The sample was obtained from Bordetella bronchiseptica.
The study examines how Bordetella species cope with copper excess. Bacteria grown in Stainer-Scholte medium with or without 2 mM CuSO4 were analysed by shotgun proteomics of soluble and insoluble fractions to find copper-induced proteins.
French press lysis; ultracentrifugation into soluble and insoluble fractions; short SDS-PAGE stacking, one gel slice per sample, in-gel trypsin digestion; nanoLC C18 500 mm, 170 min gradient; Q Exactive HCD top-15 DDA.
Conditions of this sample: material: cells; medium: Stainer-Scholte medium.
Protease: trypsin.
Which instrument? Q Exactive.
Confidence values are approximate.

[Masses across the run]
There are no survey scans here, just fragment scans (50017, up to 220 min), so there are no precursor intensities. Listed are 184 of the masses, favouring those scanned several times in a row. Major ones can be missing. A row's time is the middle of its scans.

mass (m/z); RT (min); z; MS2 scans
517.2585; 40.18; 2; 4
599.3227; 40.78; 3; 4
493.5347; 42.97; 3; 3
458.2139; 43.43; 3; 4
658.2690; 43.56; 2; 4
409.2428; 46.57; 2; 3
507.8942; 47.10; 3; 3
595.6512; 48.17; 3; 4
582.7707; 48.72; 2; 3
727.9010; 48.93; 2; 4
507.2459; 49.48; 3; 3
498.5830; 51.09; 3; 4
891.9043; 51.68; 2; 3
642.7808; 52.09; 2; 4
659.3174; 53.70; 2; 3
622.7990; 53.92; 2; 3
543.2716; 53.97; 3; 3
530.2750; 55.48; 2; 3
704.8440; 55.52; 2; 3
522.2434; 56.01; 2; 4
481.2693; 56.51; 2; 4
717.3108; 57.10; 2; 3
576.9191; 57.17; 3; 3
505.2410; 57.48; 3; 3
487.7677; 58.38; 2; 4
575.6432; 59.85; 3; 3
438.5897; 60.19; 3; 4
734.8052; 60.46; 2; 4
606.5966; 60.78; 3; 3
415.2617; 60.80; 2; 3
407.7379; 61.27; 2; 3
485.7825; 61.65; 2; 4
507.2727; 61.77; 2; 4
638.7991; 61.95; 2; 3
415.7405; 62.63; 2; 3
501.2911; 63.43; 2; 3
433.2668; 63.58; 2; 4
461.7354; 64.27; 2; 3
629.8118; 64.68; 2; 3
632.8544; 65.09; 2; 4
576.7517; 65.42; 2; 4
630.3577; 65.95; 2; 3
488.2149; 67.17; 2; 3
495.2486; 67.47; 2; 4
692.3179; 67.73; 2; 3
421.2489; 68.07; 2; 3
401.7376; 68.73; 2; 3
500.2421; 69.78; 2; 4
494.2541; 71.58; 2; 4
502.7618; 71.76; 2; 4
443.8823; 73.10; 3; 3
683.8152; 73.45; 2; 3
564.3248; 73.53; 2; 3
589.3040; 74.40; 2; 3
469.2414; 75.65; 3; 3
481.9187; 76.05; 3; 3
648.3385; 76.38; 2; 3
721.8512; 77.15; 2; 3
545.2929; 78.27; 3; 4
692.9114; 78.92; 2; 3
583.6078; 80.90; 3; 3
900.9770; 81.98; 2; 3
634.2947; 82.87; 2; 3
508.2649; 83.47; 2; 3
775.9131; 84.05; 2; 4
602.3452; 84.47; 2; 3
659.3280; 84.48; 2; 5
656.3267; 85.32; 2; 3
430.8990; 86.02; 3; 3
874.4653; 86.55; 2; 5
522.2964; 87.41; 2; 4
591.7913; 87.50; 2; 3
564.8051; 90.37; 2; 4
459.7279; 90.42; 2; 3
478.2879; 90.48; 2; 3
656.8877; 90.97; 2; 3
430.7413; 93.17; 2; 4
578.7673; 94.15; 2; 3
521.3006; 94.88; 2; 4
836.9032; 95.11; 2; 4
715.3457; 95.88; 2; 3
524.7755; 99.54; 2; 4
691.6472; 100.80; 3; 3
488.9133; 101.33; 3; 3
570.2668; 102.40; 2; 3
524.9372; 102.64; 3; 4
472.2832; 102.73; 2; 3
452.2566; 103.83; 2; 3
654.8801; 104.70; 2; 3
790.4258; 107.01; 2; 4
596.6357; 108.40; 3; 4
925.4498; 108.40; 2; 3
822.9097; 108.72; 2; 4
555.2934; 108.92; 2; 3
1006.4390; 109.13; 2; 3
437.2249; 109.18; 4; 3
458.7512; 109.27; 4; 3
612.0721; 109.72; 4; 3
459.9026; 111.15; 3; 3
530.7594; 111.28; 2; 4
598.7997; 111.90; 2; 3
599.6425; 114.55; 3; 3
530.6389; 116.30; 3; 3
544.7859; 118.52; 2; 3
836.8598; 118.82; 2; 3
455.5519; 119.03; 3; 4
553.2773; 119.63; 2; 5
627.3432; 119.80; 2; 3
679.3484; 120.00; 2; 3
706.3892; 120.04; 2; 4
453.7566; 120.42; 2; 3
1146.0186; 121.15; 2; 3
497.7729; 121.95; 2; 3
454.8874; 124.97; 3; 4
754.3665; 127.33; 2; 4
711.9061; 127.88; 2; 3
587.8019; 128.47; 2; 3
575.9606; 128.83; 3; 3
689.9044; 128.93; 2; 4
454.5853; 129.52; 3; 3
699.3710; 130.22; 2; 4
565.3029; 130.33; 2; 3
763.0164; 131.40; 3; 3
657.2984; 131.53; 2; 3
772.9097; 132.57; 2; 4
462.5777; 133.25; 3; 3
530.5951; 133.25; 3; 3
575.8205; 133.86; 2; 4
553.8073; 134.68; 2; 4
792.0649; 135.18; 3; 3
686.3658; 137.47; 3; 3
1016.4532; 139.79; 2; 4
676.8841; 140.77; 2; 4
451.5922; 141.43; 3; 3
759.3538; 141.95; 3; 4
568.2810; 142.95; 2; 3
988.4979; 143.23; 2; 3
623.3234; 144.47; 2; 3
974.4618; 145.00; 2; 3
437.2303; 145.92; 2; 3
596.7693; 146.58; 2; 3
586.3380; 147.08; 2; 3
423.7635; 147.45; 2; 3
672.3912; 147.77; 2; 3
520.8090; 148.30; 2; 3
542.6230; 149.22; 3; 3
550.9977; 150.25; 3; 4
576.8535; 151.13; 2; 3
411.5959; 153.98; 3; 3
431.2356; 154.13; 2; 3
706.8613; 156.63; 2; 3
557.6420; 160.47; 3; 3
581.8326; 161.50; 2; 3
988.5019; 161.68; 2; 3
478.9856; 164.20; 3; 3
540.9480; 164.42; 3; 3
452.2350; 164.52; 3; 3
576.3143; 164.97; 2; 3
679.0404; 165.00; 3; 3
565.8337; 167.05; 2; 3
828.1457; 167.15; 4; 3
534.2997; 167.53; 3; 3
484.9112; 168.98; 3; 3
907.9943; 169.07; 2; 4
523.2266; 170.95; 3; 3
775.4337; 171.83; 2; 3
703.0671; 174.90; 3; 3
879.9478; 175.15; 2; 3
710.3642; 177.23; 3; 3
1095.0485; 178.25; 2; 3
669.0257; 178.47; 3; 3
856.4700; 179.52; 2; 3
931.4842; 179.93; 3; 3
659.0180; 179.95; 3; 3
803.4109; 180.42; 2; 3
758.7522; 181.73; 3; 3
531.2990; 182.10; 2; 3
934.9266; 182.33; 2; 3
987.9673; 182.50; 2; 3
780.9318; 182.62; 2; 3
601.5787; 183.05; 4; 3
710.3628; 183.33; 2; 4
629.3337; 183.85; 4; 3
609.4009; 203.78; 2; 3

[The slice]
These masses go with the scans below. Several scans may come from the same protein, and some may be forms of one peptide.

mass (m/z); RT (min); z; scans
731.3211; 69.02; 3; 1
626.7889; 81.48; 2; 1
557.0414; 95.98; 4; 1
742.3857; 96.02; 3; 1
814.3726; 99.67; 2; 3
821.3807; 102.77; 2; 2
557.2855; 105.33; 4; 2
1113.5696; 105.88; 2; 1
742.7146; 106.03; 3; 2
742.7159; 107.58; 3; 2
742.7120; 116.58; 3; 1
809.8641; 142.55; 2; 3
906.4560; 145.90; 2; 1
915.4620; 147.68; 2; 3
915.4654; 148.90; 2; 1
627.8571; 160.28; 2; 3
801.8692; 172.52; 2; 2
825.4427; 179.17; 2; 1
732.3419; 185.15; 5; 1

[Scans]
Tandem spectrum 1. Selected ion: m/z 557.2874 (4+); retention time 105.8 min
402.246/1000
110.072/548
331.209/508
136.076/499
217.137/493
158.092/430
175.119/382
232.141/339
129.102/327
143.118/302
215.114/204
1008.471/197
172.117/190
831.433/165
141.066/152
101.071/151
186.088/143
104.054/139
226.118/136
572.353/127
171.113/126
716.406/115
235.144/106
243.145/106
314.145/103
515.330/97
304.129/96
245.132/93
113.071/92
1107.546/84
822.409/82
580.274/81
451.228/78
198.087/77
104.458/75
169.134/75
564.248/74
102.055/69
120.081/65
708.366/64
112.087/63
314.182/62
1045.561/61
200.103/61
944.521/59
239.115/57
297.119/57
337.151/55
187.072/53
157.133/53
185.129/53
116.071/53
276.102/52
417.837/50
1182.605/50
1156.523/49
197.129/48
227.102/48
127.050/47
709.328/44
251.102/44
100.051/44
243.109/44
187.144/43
Possible sequences:
1. NAQNKPEYVHTLN(+0.98)GSGLAVGR [confident]
Source protein: Serine--tRNA ligase (serS, Q7WCM7)
Matched peaks: 101.071: imm. Q; 102.055: imm. E; 110.072: imm. H; 112.087: imm. R-NH3; 136.076: imm. Y; 143.118: internal-GL-CO; 157.133: internal-LA-CO; 158.092: a2; 171.113: internal-GL; 175.119: y1; 185.129: internal-LA; 186.088: b2; 200.103: internal-AQ; 215.114: y2-NH3; 227.102: internal-PE; 232.141: y2; 239.115: internal-HT; 243.109: internal-QN; 243.145: internal-NK; 297.119: b3-NH3; 314.145: b3; 314.182: y3-NH3; 331.209: y3; 402.246: y4; 515.330: y5; 572.353: y6; 716.406: y8; 831.433: y9; 944.521: y10; 1045.561: y11

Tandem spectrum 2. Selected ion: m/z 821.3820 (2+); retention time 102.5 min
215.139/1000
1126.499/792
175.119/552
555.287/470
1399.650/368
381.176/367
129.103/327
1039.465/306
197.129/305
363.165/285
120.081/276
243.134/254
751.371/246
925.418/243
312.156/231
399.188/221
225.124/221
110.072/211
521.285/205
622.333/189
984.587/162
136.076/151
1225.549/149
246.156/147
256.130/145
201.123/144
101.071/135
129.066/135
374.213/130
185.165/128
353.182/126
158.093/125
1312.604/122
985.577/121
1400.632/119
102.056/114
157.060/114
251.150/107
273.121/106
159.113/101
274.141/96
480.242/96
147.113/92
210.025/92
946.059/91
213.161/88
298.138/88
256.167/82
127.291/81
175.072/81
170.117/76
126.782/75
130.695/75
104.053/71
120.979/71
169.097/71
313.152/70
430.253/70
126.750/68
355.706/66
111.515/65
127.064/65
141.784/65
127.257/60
Possible sequences:
1. EISSVSNC(+71.04)ETFQAR [fairly confident]
Source protein: Serine--tRNA ligase (serS, Q7WCM7)
Matched peaks: 101.071: imm. Q; 102.056: a1; 120.081: imm. F; 157.060: internal-SS-H2O; 158.093: y1-NH3; 175.072: internal-SS; 175.119: y1; 201.123: internal-IS; 215.139: a2; 225.124: b2-H2O; 243.134: b2; 246.156: y2; 256.130: internal-SSV-H2O; 274.141: internal-SSV; 312.156: b3-H2O; 374.213: y3; 399.188: b4-H2O; 521.285: y4; 622.333: y5; 751.371: y6; 925.418: y7; 1039.465: y8; 1126.499: y9; 1225.549: y10; 1312.604: y11; 1399.650: y12

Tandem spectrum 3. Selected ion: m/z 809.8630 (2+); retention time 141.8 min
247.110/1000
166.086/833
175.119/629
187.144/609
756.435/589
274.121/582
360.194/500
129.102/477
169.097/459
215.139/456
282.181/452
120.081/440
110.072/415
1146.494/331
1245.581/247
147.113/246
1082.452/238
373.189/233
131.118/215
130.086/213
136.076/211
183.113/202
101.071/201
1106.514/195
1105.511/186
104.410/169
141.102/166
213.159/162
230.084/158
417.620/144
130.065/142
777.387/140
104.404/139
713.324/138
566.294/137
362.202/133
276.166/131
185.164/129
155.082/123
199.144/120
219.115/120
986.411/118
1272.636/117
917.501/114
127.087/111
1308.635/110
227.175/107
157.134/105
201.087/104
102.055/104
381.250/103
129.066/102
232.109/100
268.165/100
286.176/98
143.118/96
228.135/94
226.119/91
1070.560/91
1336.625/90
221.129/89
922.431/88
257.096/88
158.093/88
Possible sequences:
1. VM(+15.99)LLC(+57.02)TGDM(+15.99)GFGSAK [confident]
Source protein: Serine--tRNA ligase (serS, Q7WCM7)
Matched peaks: 120.081: imm. F; 129.102: y1-H2O; 130.086: y1-NH3; 147.113: y1; 183.113: b2-CH4SO; 219.115: a2; 247.110: b2; 360.194: b3; 362.202: y4; 566.294: y6; 713.324: y7; 986.411: y10; 1082.452: y11-CH4SO

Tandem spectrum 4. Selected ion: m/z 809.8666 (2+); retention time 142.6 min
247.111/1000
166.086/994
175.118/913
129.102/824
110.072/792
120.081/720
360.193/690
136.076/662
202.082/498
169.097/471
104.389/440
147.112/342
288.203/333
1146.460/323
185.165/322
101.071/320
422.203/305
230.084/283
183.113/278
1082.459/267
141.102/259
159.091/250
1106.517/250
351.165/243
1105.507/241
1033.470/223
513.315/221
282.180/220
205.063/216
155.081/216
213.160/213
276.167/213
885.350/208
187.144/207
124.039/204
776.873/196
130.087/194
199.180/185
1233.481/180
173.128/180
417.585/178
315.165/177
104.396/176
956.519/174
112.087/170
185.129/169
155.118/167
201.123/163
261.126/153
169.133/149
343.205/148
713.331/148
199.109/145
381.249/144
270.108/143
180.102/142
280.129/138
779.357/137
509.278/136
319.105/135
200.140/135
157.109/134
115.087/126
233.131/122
Same precursor as scan 3. The peaks in common include that scan's b2, b3, y1 and y7.
Possible sequences:
1. VM(+15.99)LLC(+57.02)TGDM(+15.99)GFGSAK [fairly confident]
Source protein: Serine--tRNA ligase (serS, Q7WCM7)
Matched peaks: 120.081: imm. F; 129.102: y1-H2O; 130.087: y1-NH3; 147.112: y1; 183.113: b2-CH4SO; 200.140: y2-H2O; 201.123: y2-NH3; 247.111: b2; 360.193: b3; 509.278: y5; 713.331: y7; 1082.459: y11-CH4SO; 1146.460: y11

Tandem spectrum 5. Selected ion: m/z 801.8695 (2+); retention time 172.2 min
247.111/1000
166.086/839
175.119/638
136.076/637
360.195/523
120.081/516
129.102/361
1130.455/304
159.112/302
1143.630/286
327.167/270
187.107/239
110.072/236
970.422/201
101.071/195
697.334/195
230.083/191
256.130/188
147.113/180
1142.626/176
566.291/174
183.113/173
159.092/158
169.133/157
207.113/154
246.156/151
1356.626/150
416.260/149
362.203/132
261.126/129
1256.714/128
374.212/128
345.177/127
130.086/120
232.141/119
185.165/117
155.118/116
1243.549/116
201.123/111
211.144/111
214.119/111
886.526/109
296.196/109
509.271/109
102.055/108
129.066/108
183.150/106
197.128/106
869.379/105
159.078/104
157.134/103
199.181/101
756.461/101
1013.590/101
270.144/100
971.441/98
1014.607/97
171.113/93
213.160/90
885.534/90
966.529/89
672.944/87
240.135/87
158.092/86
Against scan 3, the neutral mass is about 15.99 Da lighter. Shared peaks include scan 3's b2, b3, y1, y4 and y6. Moved by the same mass: scan 3's y7 to 697.334, y10 to 970.422.
Possible sequences:
1. VM(+15.99)LLC(+57.02)TGDMGFGSAK [confident]
Source protein: Serine--tRNA ligase (serS, Q7WCM7)
Matched peaks: 120.081: imm. F; 129.102: y1-H2O; 130.086: y1-NH3; 147.113: y1; 183.113: b2-CH4SO; 201.123: y2-NH3; 247.111: b2; 296.196: b3-CH4SO; 345.177: y4-NH3; 360.195: b3; 362.203: y4; 374.212: internal-M(+15.99)LL; 509.271: y5; 566.291: y6; 697.334: y7; 869.379: y9; 970.422: y10; 1130.455: y11; 1243.549: y12; 1356.626: y13

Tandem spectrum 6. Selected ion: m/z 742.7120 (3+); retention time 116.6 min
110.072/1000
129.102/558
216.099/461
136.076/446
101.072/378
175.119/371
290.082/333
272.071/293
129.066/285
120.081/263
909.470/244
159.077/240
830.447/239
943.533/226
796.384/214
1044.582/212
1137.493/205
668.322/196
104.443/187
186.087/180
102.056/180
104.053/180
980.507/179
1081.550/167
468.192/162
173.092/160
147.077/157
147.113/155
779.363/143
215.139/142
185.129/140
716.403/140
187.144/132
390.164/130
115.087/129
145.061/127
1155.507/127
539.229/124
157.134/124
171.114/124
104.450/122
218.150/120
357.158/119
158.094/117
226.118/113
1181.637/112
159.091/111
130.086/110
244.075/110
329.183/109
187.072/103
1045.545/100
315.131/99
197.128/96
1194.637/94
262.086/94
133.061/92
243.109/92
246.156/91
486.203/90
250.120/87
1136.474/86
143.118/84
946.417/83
Possible sequences:
1. N(+0.98)AQNKPEYVHTLNGSGLAVGR [tentative]
2. NAQ(+0.98)NKPEYVHTLNGSGLAVGR [doubtful]
3. NAQN(+0.98)KPEYVHTLNGSGLAVGR [doubtful]
The doubt is over which residue is modified.
Source protein: Serine--tRNA ligase (serS, Q7WCM7)
Matched peaks, assuming the first: 101.072: imm. Q; 102.056: imm. E; 110.072: imm. H; 136.076: imm. Y; 158.094: y1-NH3; 159.077: a2; 175.119: y1; 187.072: b2; 315.131: b3; 329.183: internal-TLN; 390.164: internal-PEY; 716.403: y8; 830.447: y9; 943.533: y10; 946.417: b8; 1044.582: y11; 1181.637: y12

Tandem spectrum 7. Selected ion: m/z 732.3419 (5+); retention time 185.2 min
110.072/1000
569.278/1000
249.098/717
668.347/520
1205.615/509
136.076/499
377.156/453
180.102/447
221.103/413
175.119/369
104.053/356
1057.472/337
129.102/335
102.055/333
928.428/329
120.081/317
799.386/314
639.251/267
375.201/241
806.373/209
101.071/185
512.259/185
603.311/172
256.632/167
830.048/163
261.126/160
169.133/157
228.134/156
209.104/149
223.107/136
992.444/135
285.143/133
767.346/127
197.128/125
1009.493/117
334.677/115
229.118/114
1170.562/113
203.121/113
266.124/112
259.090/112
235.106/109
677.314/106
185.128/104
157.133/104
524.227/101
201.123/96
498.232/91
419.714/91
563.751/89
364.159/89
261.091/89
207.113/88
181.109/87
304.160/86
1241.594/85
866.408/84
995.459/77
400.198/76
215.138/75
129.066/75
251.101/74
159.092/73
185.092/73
Possible sequences:
1. (-17.03)-QHQFDKVEMVQIAHPEHSYEALEEMVGHAER [confident]
Source protein: Serine--tRNA ligase (serS, Q7WCM7)
Matched peaks: 101.071: imm. Q; 102.055: imm. E; 104.053: imm. M; 110.072: imm. H; 120.081: imm. F; 136.076: imm. Y; 157.133: internal-IA-CO; 175.119: y1; 181.109: internal-AH-CO; 185.128: internal-IA; 201.123: internal-VE-CO; 209.104: internal-AH; 221.103: a2; 223.107: internal-SY-CO; 228.134: internal-VQ; 229.118: internal-VE; 249.098: b2; 251.101: internal-SY; 256.632: y4(2+); 259.090: internal-EE; 261.091: internal-EM; 266.124: internal-HQ; 285.143: y5(2+); 304.160: y2; 334.677: y6(2+); 364.159: internal-HPE; 375.201: y3; 377.156: b3; 400.198: y7(2+); 498.232: b8(2+); 512.259: y4; 524.227: b4; 563.751: b9(2+); 569.278: y5; 639.251: b5; 668.347: y6; 677.314: b11(2+); 767.346: b6; 799.386: y7; 806.373: b20(3+); 830.048: b21(3+); 866.408: b7; 928.428: y8; 992.444: y17(2+); 995.459: b8; 1057.472: y9; 1170.562: y10; 1241.594: y11

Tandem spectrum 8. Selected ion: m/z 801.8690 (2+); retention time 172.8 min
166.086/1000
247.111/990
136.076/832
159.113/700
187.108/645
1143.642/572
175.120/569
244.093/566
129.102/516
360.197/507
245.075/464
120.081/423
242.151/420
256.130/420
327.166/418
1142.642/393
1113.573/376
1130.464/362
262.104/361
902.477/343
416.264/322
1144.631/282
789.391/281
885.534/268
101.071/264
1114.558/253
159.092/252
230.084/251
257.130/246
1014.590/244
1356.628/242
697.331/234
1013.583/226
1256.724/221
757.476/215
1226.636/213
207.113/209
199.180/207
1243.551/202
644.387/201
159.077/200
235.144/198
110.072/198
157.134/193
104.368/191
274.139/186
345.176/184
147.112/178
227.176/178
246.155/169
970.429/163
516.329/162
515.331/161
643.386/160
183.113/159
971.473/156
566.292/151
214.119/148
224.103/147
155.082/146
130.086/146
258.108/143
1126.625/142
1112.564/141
The same precursor as scan 5. Shared peaks include that scan's b3, y1, y6, y7, y10, y11, y12 and y13.
Possible sequences:
1. VM(+15.99)LLC(+57.02)TGDMGFGSAK [confident]
Source protein: Serine--tRNA ligase (serS, Q7WCM7)
Matched peaks: 120.081: imm. F; 129.102: y1-H2O; 130.086: y1-NH3; 147.112: y1; 183.113: b2-CH4SO; 247.111: b2; 345.176: y4-NH3; 360.197: b3; 566.292: y6; 697.331: y7; 970.429: y10; 1130.464: y11; 1243.551: y12; 1356.628: y13

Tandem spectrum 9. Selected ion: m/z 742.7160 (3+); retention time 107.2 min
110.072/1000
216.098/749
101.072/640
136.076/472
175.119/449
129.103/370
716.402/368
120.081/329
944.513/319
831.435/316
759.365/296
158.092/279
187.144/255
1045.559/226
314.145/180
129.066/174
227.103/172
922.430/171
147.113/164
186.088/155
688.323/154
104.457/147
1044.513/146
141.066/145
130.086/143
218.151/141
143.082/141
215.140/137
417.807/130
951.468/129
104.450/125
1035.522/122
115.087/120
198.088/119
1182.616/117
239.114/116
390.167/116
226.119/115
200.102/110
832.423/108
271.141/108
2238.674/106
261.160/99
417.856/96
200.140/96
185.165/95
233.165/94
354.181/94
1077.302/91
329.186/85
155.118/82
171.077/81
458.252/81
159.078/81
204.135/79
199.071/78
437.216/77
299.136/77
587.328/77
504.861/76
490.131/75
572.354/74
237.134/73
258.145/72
Same neutral mass as scan 1, in a different charge state. The peaks in common include that scan's b2, b3, y1, y6, y8, y9, y10 and y11.
Possible sequences:
1. NAQNKPEYVHTLN(+0.98)GSGLAVGR [fairly confident]
Source protein: Serine--tRNA ligase (serS, Q7WCM7)
Matched peaks: 101.072: imm. Q; 110.072: imm. H; 136.076: imm. Y; 158.092: a2; 175.119: y1; 186.088: b2; 258.145: internal-SGL; 314.145: b3; 390.167: internal-PEY; 572.354: y6; 716.402: y8; 831.435: y9; 944.513: y10; 1044.513: b9; 1045.559: y11; 1182.616: y12

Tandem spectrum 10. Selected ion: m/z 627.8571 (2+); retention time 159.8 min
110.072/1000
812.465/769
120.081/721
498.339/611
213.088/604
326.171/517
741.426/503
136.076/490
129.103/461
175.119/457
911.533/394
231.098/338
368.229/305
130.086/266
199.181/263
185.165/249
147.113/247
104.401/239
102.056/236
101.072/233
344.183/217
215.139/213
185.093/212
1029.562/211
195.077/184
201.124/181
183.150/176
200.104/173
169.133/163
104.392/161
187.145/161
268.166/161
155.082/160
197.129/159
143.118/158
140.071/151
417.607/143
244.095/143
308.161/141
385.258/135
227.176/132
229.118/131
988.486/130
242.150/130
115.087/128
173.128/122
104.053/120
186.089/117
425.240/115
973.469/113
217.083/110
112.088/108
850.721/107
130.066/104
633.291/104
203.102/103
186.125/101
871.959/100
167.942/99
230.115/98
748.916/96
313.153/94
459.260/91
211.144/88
Possible sequences:
1. ETIVAGADLPLR [confident]
Source protein: Serine--tRNA ligase (serS, Q7WCM7)
Matched peaks: 102.056: a1; 112.088: imm. R-NH3; 175.119: y1; 200.104: internal-AGA; 203.102: a2; 213.088: b2-H2O; 231.098: b2; 244.095: internal-GAD; 326.171: b3-H2O; 344.183: b3; 368.229: y3-NH3; 385.258: y3; 425.240: b4-H2O; 498.339: y4; 741.426: y7; 812.465: y8; 911.533: y9

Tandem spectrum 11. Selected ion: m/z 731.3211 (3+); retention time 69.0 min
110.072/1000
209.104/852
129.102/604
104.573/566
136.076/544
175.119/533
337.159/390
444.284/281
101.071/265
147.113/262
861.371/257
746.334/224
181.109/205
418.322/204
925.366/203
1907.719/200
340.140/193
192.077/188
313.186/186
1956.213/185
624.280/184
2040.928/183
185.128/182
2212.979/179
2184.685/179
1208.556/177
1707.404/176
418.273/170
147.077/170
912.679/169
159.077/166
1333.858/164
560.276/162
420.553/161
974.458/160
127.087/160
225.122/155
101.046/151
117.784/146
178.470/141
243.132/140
Possible sequences:
1. AHQPEHGYYAIDADTSM(+15.99)NR [fairly confident]
Source protein: Histone deacetylase family protein (L490_3313, A0ABR4RB88)
Matched peaks: 101.071: imm. Q; 110.072: imm. H; 136.076: imm. Y; 175.119: y1; 181.109: a2; 209.104: b2; 337.159: b3; 560.276: y5-CH4SO; 624.280: y5; 861.371: y8-CH4SO; 925.366: y8; 974.458: y9-CH4SO; 1208.556: y11-CH4SO

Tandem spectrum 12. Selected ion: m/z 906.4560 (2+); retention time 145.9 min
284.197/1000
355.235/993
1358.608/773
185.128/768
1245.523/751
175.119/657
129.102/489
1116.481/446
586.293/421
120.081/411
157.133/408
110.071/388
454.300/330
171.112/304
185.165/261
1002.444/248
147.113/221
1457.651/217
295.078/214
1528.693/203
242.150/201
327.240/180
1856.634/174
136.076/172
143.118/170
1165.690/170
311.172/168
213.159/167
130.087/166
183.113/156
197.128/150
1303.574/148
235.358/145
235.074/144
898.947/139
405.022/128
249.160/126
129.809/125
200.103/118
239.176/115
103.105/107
Possible sequences:
1. ALVAVLENC(+57.02)QQAD(-18.01)GSVR [leaning]
2. ALVAVLENC(+57.02)QQADGS(-18.01)VR [doubtful]
The doubt is over which residue is modified.
Source protein: Serine--tRNA ligase (serS, Q7WCM7)
Matched peaks, assuming the first: 143.118: internal-VA-CO; 157.133: a2; 171.112: internal-VA; 175.119: y1; 185.128: b2; 185.165: internal-LV-CO; 200.103: internal-QA; 213.159: internal-LV; 284.197: b3; 327.240: a4; 355.235: b4; 454.300: b5; 586.293: y6; 1002.444: y9; 1116.481: y10; 1245.523: y11; 1358.608: y12; 1528.693: y14

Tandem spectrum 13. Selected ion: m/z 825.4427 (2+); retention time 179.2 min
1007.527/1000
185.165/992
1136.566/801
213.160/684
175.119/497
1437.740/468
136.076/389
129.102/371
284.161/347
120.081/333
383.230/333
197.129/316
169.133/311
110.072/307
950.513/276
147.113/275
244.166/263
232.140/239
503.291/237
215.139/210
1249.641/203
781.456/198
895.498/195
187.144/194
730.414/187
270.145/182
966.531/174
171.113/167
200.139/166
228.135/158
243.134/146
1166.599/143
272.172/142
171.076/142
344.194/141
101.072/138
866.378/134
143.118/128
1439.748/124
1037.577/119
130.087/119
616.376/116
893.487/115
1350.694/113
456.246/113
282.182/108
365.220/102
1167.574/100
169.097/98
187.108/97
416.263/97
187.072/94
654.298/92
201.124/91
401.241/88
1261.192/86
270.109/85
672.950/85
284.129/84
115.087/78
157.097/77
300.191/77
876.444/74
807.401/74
Possible sequences:
1. IVSTLEGGYNLSALGR [confident]
Source protein: Histone deacetylase family protein (L490_3313, A0ABR4RB88)
Matched peaks: 136.076: imm. Y; 143.118: internal-LG-CO; 169.097: internal-VS-H2O; 171.113: internal-LG; 175.119: y1; 185.165: a2; 187.072: internal-EG; 187.108: internal-VS; 187.144: internal-TL-CO; 197.129: internal-TL-H2O; 200.139: internal-NL-CO; 201.124: internal-LS; 213.160: b2; 215.139: internal-TL; 228.135: internal-NL; 232.140: y2; 243.134: internal-LE; 282.182: b3-H2O; 300.191: b3; 383.230: b4-H2O; 401.241: b4; 416.263: y4; 503.291: y5; 616.376: y6; 730.414: y7; 876.444: y8-NH3; 893.487: y8; 950.513: y9; 1007.527: y10; 1136.566: y11; 1249.641: y12; 1350.694: y13; 1437.740: y14

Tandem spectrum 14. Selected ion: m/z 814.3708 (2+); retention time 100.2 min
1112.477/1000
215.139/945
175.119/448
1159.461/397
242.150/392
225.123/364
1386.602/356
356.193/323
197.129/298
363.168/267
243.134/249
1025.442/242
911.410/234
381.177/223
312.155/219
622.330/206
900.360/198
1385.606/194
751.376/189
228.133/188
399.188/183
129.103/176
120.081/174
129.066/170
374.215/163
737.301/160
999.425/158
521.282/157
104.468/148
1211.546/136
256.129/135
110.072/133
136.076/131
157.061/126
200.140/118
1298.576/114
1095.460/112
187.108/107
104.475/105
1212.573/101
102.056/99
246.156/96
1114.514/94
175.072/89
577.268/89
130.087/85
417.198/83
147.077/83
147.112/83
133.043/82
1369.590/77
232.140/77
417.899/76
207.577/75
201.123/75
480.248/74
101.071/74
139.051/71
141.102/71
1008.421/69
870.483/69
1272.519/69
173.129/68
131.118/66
Relative to scan 2, the neutral mass is about 14.02 Da lighter. The peaks in common include that scan's b2, y1, y2, y3, y4, y5 and y6. Moved by the same mass: scan 2's y7 to 911.410, y8 to 1025.442, y9 to 1112.477, y10 to 1211.546, y11 to 1298.576.
Possible sequences:
1. EISSVSNC(+57.02)ETFQAR [confident]
Source protein: Serine--tRNA ligase (serS, Q7WCM7)
Matched peaks: 101.071: imm. Q; 102.056: a1; 120.081: imm. F; 133.043: imm. C(cam); 147.077: internal-SS-CO; 157.061: internal-SS-H2O; 173.129: internal-IS-CO; 175.072: internal-SS; 175.119: y1; 187.108: internal-SV; 201.123: internal-IS; 215.139: a2; 225.123: b2-H2O; 243.134: b2; 246.156: y2; 312.155: b3-H2O; 374.215: y3; 399.188: b4-H2O; 417.198: b4; 521.282: y4; 622.330: y5; 751.376: y6; 911.410: y7; 1008.421: y8-NH3; 1025.442: y8; 1095.460: y9-NH3; 1112.477: y9; 1211.546: y10; 1298.576: y11; 1385.606: y12

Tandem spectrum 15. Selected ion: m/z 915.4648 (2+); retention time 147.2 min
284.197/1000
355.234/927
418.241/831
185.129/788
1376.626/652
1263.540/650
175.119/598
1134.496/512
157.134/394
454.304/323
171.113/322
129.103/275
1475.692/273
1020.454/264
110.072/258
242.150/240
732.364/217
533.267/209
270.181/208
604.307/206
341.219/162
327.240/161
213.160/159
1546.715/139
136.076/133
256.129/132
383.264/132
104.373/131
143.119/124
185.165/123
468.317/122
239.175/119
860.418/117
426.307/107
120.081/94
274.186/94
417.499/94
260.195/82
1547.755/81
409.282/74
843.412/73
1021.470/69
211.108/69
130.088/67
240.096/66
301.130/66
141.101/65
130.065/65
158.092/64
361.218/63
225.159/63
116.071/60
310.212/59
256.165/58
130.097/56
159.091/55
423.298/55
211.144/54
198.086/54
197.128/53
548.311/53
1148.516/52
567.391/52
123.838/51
Possible sequences:
1. ALVAVLENC(+57.02)QQADGSVR [confident]
Source protein: Serine--tRNA ligase (serS, Q7WCM7)
Matched peaks: 143.119: internal-VA-CO; 157.134: a2; 158.092: y1-NH3; 171.113: internal-VA; 175.119: y1; 185.129: b2; 185.165: internal-LV-CO; 213.160: internal-LV; 270.181: internal-VAV; 274.186: y2; 284.197: b3; 327.240: a4; 355.234: b4; 361.218: y3; 383.264: internal-LVAV; 418.241: y4; 426.307: a5; 454.304: b5; 533.267: y5; 567.391: b6; 604.307: y6; 732.364: y7; 860.418: y8; 1020.454: y9; 1134.496: y10; 1263.540: y11; 1376.626: y12; 1475.692: y13; 1546.715: y14

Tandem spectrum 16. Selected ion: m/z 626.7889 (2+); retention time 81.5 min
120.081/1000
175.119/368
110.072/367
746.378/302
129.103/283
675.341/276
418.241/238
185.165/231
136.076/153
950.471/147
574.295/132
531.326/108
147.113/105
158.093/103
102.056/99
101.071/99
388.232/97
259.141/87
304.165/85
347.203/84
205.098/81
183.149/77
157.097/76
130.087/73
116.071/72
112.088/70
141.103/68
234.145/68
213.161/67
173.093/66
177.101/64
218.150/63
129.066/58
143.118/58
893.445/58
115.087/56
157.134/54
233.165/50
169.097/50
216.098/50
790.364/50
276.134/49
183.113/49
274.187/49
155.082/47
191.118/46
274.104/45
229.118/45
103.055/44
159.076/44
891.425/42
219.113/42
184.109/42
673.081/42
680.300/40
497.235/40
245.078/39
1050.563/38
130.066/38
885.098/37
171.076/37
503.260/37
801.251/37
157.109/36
Possible sequences: unidentified

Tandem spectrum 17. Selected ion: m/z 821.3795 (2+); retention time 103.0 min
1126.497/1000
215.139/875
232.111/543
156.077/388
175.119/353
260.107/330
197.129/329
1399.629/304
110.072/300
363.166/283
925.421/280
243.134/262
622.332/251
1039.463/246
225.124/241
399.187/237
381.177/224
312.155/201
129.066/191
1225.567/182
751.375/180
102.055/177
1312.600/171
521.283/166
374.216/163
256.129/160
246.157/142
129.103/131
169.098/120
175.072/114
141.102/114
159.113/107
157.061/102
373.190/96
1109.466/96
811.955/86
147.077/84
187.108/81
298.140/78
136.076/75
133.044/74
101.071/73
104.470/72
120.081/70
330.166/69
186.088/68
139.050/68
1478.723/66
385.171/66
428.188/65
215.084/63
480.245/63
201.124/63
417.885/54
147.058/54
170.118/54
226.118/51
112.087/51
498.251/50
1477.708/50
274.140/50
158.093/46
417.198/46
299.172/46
Same precursor as scan 2. The peaks in common include scan 2's y5, y6, y7, y8, y9, y10, y11 and y12.
Possible sequences:
1. EISSVSNC(+71.04)ETFQAR [fairly confident]
Source protein: Serine--tRNA ligase (serS, Q7WCM7)
Matched peaks: 101.071: imm. Q; 102.055: a1; 112.087: imm. R-NH3; 120.081: imm. F; 147.077: internal-SS-CO; 157.061: internal-SS-H2O; 158.093: y1-NH3; 159.113: internal-SV-CO; 169.098: internal-SV-H2O; 175.072: internal-SS; 175.119: y1; 187.108: internal-SV; 201.124: internal-IS; 215.139: a2; 225.124: b2-H2O; 243.134: b2; 246.157: y2; 256.129: internal-SSV-H2O; 274.140: internal-SSV; 312.155: b3-H2O; 330.166: b3; 374.216: y3; 399.187: b4-H2O; 417.198: b4; 521.283: y4; 622.332: y5; 751.375: y6; 925.421: y7; 1039.463: y8; 1109.466: y9-NH3; 1126.497: y9; 1225.567: y10; 1312.600: y11; 1399.629: y12

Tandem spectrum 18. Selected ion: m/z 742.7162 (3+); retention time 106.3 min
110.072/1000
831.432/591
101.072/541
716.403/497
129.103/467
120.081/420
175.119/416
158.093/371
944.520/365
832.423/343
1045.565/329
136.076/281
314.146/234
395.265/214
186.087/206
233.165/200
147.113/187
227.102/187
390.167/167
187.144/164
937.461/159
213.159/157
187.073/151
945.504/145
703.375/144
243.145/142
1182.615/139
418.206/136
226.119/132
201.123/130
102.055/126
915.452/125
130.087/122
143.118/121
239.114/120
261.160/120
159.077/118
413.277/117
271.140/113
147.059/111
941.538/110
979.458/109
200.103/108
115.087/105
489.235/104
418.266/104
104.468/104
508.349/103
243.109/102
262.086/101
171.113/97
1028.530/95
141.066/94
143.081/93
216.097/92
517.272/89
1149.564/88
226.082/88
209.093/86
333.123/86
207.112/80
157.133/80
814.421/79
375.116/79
Same precursor as scan 9. The peaks in common include scan 9's b2, b3, y1, y8, y9, y10, y11 and y12.
Possible sequences:
1. NAQNKPEYVHTLN(+0.98)GSGLAVGR [fairly confident]
Source protein: Serine--tRNA ligase (serS, Q7WCM7)
Matched peaks: 101.072: imm. Q; 102.055: imm. E; 110.072: imm. H; 136.076: imm. Y; 158.093: a2; 175.119: y1; 186.087: b2; 314.146: b3; 390.167: internal-PEY; 489.235: internal-PEYV; 716.403: y8; 831.432: y9; 944.520: y10; 1028.530: y11-NH3; 1045.565: y11; 1182.615: y12

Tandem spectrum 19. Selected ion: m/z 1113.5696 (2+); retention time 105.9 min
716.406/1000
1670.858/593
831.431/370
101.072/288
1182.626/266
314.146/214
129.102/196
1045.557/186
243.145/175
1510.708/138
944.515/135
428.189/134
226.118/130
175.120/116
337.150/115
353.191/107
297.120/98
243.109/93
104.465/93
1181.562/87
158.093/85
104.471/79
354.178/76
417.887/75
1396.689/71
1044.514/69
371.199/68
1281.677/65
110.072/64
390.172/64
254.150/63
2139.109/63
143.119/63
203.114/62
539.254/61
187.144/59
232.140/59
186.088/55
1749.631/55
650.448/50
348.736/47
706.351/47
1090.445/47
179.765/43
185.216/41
Same neutral mass as scan 9, in a different charge state. Recurring here: scan 9's b3, b9, y1, y8, y9, y10, y11 and y12.
Possible sequences:
1. NAQNKPEYVHTLN(+0.98)GSGLAVGR [confident]
Source protein: Serine--tRNA ligase (serS, Q7WCM7)
Matched peaks: 101.072: imm. Q; 110.072: imm. H; 158.093: a2; 175.120: y1; 186.088: b2; 232.140: y2; 243.109: internal-QN; 243.145: internal-NK; 297.120: b3-NH3; 314.146: b3; 428.189: b4; 539.254: b5-NH3; 716.406: y8; 831.431: y9; 944.515: y10; 1044.514: b9; 1045.557: y11; 1181.562: b10; 1182.626: y12; 1281.677: y13; 1670.858: y16

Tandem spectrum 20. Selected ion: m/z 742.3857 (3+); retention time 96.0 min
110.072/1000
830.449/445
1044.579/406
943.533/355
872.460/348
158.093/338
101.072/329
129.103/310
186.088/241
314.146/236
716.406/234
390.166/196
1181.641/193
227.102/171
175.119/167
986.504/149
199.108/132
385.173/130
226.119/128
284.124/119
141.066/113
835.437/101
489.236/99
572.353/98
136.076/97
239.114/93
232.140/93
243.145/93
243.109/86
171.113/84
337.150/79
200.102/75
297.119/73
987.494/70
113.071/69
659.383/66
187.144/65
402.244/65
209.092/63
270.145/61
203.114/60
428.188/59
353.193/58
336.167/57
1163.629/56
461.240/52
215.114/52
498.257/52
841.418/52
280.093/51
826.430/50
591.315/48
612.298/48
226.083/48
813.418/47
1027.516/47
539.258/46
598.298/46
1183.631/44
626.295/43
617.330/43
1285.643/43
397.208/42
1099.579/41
Against scan 1, this peptide measures about 0.99 Da lighter. Shared peaks include that scan's b2, b3, y1, y2, y4, y6 and y8. Moved by the same mass: scan 1's y9 to 830.449, y10 to 943.533, y11 to 1044.579.
Possible sequences:
1. NAQNKPEYVHTLNGSGLAVGR [confident]
Source protein: Serine--tRNA ligase (serS, Q7WCM7)
Matched peaks: 101.072: imm. Q; 110.072: imm. H; 136.076: imm. Y; 158.093: a2; 171.113: internal-GL; 175.119: y1; 186.088: b2; 199.108: internal-PE-CO; 200.102: internal-AQ; 209.092: internal-PE-H2O; 215.114: y2-NH3; 227.102: internal-PE; 232.140: y2; 239.114: internal-HT; 243.109: internal-QN; 243.145: internal-NK; 297.119: b3-NH3; 314.146: b3; 390.166: internal-PEY; 402.244: y4; 428.188: b4; 489.236: internal-PEYV; 539.258: b5-NH3; 572.353: y6; 626.295: internal-PEYVH; 659.383: y7; 716.406: y8; 813.418: y9-NH3; 826.430: y16-H2O(2+); 830.449: y9; 835.437: y16(2+); 943.533: y10; 1044.579: y11; 1163.629: y12-H2O; 1181.641: y12

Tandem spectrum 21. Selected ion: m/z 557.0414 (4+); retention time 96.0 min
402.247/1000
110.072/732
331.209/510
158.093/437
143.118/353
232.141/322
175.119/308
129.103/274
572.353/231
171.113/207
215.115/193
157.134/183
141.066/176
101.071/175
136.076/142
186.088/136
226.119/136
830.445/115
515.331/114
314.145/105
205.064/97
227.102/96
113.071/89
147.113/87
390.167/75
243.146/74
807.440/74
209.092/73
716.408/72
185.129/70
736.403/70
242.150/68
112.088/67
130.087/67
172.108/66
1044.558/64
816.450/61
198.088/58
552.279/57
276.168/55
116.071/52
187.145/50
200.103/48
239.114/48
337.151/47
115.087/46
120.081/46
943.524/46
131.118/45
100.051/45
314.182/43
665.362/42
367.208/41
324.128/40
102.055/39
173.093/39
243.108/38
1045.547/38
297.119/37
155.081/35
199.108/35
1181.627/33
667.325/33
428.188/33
The same neutral mass as scan 20, in a different charge state and at about the same time. Shared peaks include scan 20's y1, y2, y4, y6, y8, y9, y10 and y12.
Possible sequences:
1. NAQNKPEYVHTLNGSGLAVGR [confident]
Source protein: Serine--tRNA ligase (serS, Q7WCM7)
Matched peaks: 101.071: imm. Q; 102.055: imm. E; 110.072: imm. H; 112.088: imm. R-NH3; 136.076: imm. Y; 143.118: internal-GL-CO; 157.134: internal-LA-CO; 158.093: a2; 171.113: internal-GL; 172.108: internal-AQ-CO; 175.119: y1; 185.129: internal-LA; 186.088: b2; 199.108: internal-PE-CO; 200.103: internal-AQ; 209.092: internal-PE-H2O; 215.115: y2-NH3; 227.102: internal-PE; 232.141: y2; 239.114: internal-HT; 242.150: internal-GLA; 243.108: internal-QN; 243.146: internal-NK; 297.119: b3-NH3; 314.145: b3; 314.182: y3-NH3; 331.209: y3; 390.167: internal-PEY; 402.247: y4; 428.188: b4; 515.331: y5; 572.353: y6; 716.408: y8; 830.445: y9; 943.524: y10; 1181.627: y12

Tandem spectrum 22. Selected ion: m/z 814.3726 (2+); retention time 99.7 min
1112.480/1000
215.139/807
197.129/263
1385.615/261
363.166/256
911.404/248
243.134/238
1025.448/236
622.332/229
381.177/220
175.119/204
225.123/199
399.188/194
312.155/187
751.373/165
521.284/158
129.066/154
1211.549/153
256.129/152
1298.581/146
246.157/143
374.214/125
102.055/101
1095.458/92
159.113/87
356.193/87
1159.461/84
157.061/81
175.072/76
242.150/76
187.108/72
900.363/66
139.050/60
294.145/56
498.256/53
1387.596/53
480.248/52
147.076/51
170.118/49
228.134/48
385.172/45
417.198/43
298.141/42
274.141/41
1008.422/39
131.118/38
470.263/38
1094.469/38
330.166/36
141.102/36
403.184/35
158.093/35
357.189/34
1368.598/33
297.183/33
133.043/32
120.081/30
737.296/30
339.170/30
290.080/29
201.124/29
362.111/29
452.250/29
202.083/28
Same precursor as scan 14. Shared peaks include that scan's y5, y6, y7, y8, y9, y10, y11 and y12.
Possible sequences:
1. EISSVSNC(+57.02)ETFQAR [confident]
Source protein: Serine--tRNA ligase (serS, Q7WCM7)
Matched peaks: 102.055: a1; 120.081: imm. F; 133.043: imm. C(cam); 147.076: internal-SS-CO; 157.061: internal-SS-H2O; 158.093: y1-NH3; 159.113: internal-SV-CO; 175.072: internal-SS; 175.119: y1; 187.108: internal-SV; 201.124: internal-IS; 202.083: internal-SN; 215.139: a2; 225.123: b2-H2O; 243.134: b2; 246.157: y2; 256.129: internal-SSV-H2O; 274.141: internal-SSV; 290.080: internal-C(+57.02)E; 312.155: b3-H2O; 330.166: b3; 357.189: y3-NH3; 362.111: internal-SNC(+57.02); 374.214: y3; 399.188: b4-H2O; 417.198: b4; 498.256: b5-H2O; 521.284: y4; 622.332: y5; 751.373: y6; 911.404: y7; 1008.422: y8-NH3; 1025.448: y8; 1094.469: y9-H2O; 1095.458: y9-NH3; 1112.480: y9; 1211.549: y10; 1298.581: y11; 1368.598: y12-NH3; 1385.615: y12

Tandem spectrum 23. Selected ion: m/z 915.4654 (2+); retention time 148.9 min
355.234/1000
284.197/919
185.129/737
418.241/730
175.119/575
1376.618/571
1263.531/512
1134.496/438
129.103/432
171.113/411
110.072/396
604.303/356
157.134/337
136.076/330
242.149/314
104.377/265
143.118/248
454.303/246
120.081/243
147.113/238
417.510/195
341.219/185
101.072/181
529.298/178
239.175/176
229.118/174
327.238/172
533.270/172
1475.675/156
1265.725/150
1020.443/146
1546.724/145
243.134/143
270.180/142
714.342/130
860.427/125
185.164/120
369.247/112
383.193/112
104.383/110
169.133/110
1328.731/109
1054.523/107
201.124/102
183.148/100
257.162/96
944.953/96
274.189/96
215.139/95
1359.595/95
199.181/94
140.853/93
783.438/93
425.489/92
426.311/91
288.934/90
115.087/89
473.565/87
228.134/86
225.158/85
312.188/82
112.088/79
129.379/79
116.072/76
The same precursor as scan 15, but 2 min later. The peaks in common include scan 15's y6, y8, y9, y10, y11, y12, y13 and y14.
Possible sequences:
1. ALVAVLENC(+57.02)QQADGSVR [confident]
Source protein: Serine--tRNA ligase (serS, Q7WCM7)
Matched peaks: 101.072: imm. Q; 112.088: imm. R-NH3; 143.118: internal-VA-CO; 157.134: a2; 171.113: internal-VA; 175.119: y1; 185.129: b2; 215.139: internal-LE-CO; 243.134: internal-LE; 257.162: y2-NH3; 270.180: internal-VAV; 274.189: y2; 284.197: b3; 327.238: a4; 355.234: b4; 418.241: y4; 426.311: a5; 454.303: b5; 533.270: y5; 604.303: y6; 714.342: y7-H2O; 860.427: y8; 1020.443: y9; 1134.496: y10; 1263.531: y11; 1359.595: y12-NH3; 1376.618: y12; 1475.675: y13; 1546.724: y14

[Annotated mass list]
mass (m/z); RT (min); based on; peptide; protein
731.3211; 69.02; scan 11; AHQPEHGYYAIDADTSM(+15.99)NR; Histone deacetylase family protein (A0ABR4RB88)
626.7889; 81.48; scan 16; unknown; -
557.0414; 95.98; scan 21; NAQNKPEYVHTLNGSGLAVGR; serS
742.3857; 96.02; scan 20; NAQNKPEYVHTLNGSGLAVGR; serS
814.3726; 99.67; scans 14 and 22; EISSVSNC(+57.02)ETFQAR; serS
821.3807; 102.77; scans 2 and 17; EISSVSNC(+71.04)ETFQAR; serS
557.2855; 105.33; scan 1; NAQNKPEYVHTLN(+0.98)GSGLAVGR; serS
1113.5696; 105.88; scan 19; NAQNKPEYVHTLN(+0.98)GSGLAVGR; serS
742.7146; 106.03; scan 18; NAQNKPEYVHTLN(+0.98)GSGLAVGR; serS
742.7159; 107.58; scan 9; NAQNKPEYVHTLN(+0.98)GSGLAVGR; serS
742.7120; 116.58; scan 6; N(+0.98)AQNKPEYVHTLNGSGLAVGR (site uncertain); serS
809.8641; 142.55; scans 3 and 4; VM(+15.99)LLC(+57.02)TGDM(+15.99)GFGSAK; serS
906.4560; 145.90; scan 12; ALVAVLENC(+57.02)QQAD(-18.01)GSVR (site uncertain); serS
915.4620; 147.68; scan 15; ALVAVLENC(+57.02)QQADGSVR; serS
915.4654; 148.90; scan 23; ALVAVLENC(+57.02)QQADGSVR; serS
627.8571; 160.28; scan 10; ETIVAGADLPLR; serS
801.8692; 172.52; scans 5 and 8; VM(+15.99)LLC(+57.02)TGDMGFGSAK; serS
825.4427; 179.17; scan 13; IVSTLEGGYNLSALGR; Histone deacetylase family protein (A0ABR4RB88)
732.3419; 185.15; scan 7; (-17.03)-QHQFDKVEMVQIAHPEHSYEALEEMVGHAER; serS

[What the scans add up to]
- Scans 1, 2, 3, 4, 5, 6, 7, 8, 9, 10, 12, 14, 15, 17, 18, 19, 20, 21, 22 and 23: 6 peptides of Serine--tRNA ligase (serS, Q7WCM7). These scans cover residues 269-280, 305-335, 346-360, 376-389 and 397-434 of its 451 residues.
- Scans 11 and 13: 2 peptides of Histone deacetylase family protein (L490_3313, A0ABR4RB88). These scans cover residues 133-151 and 343-358 of its 370 residues.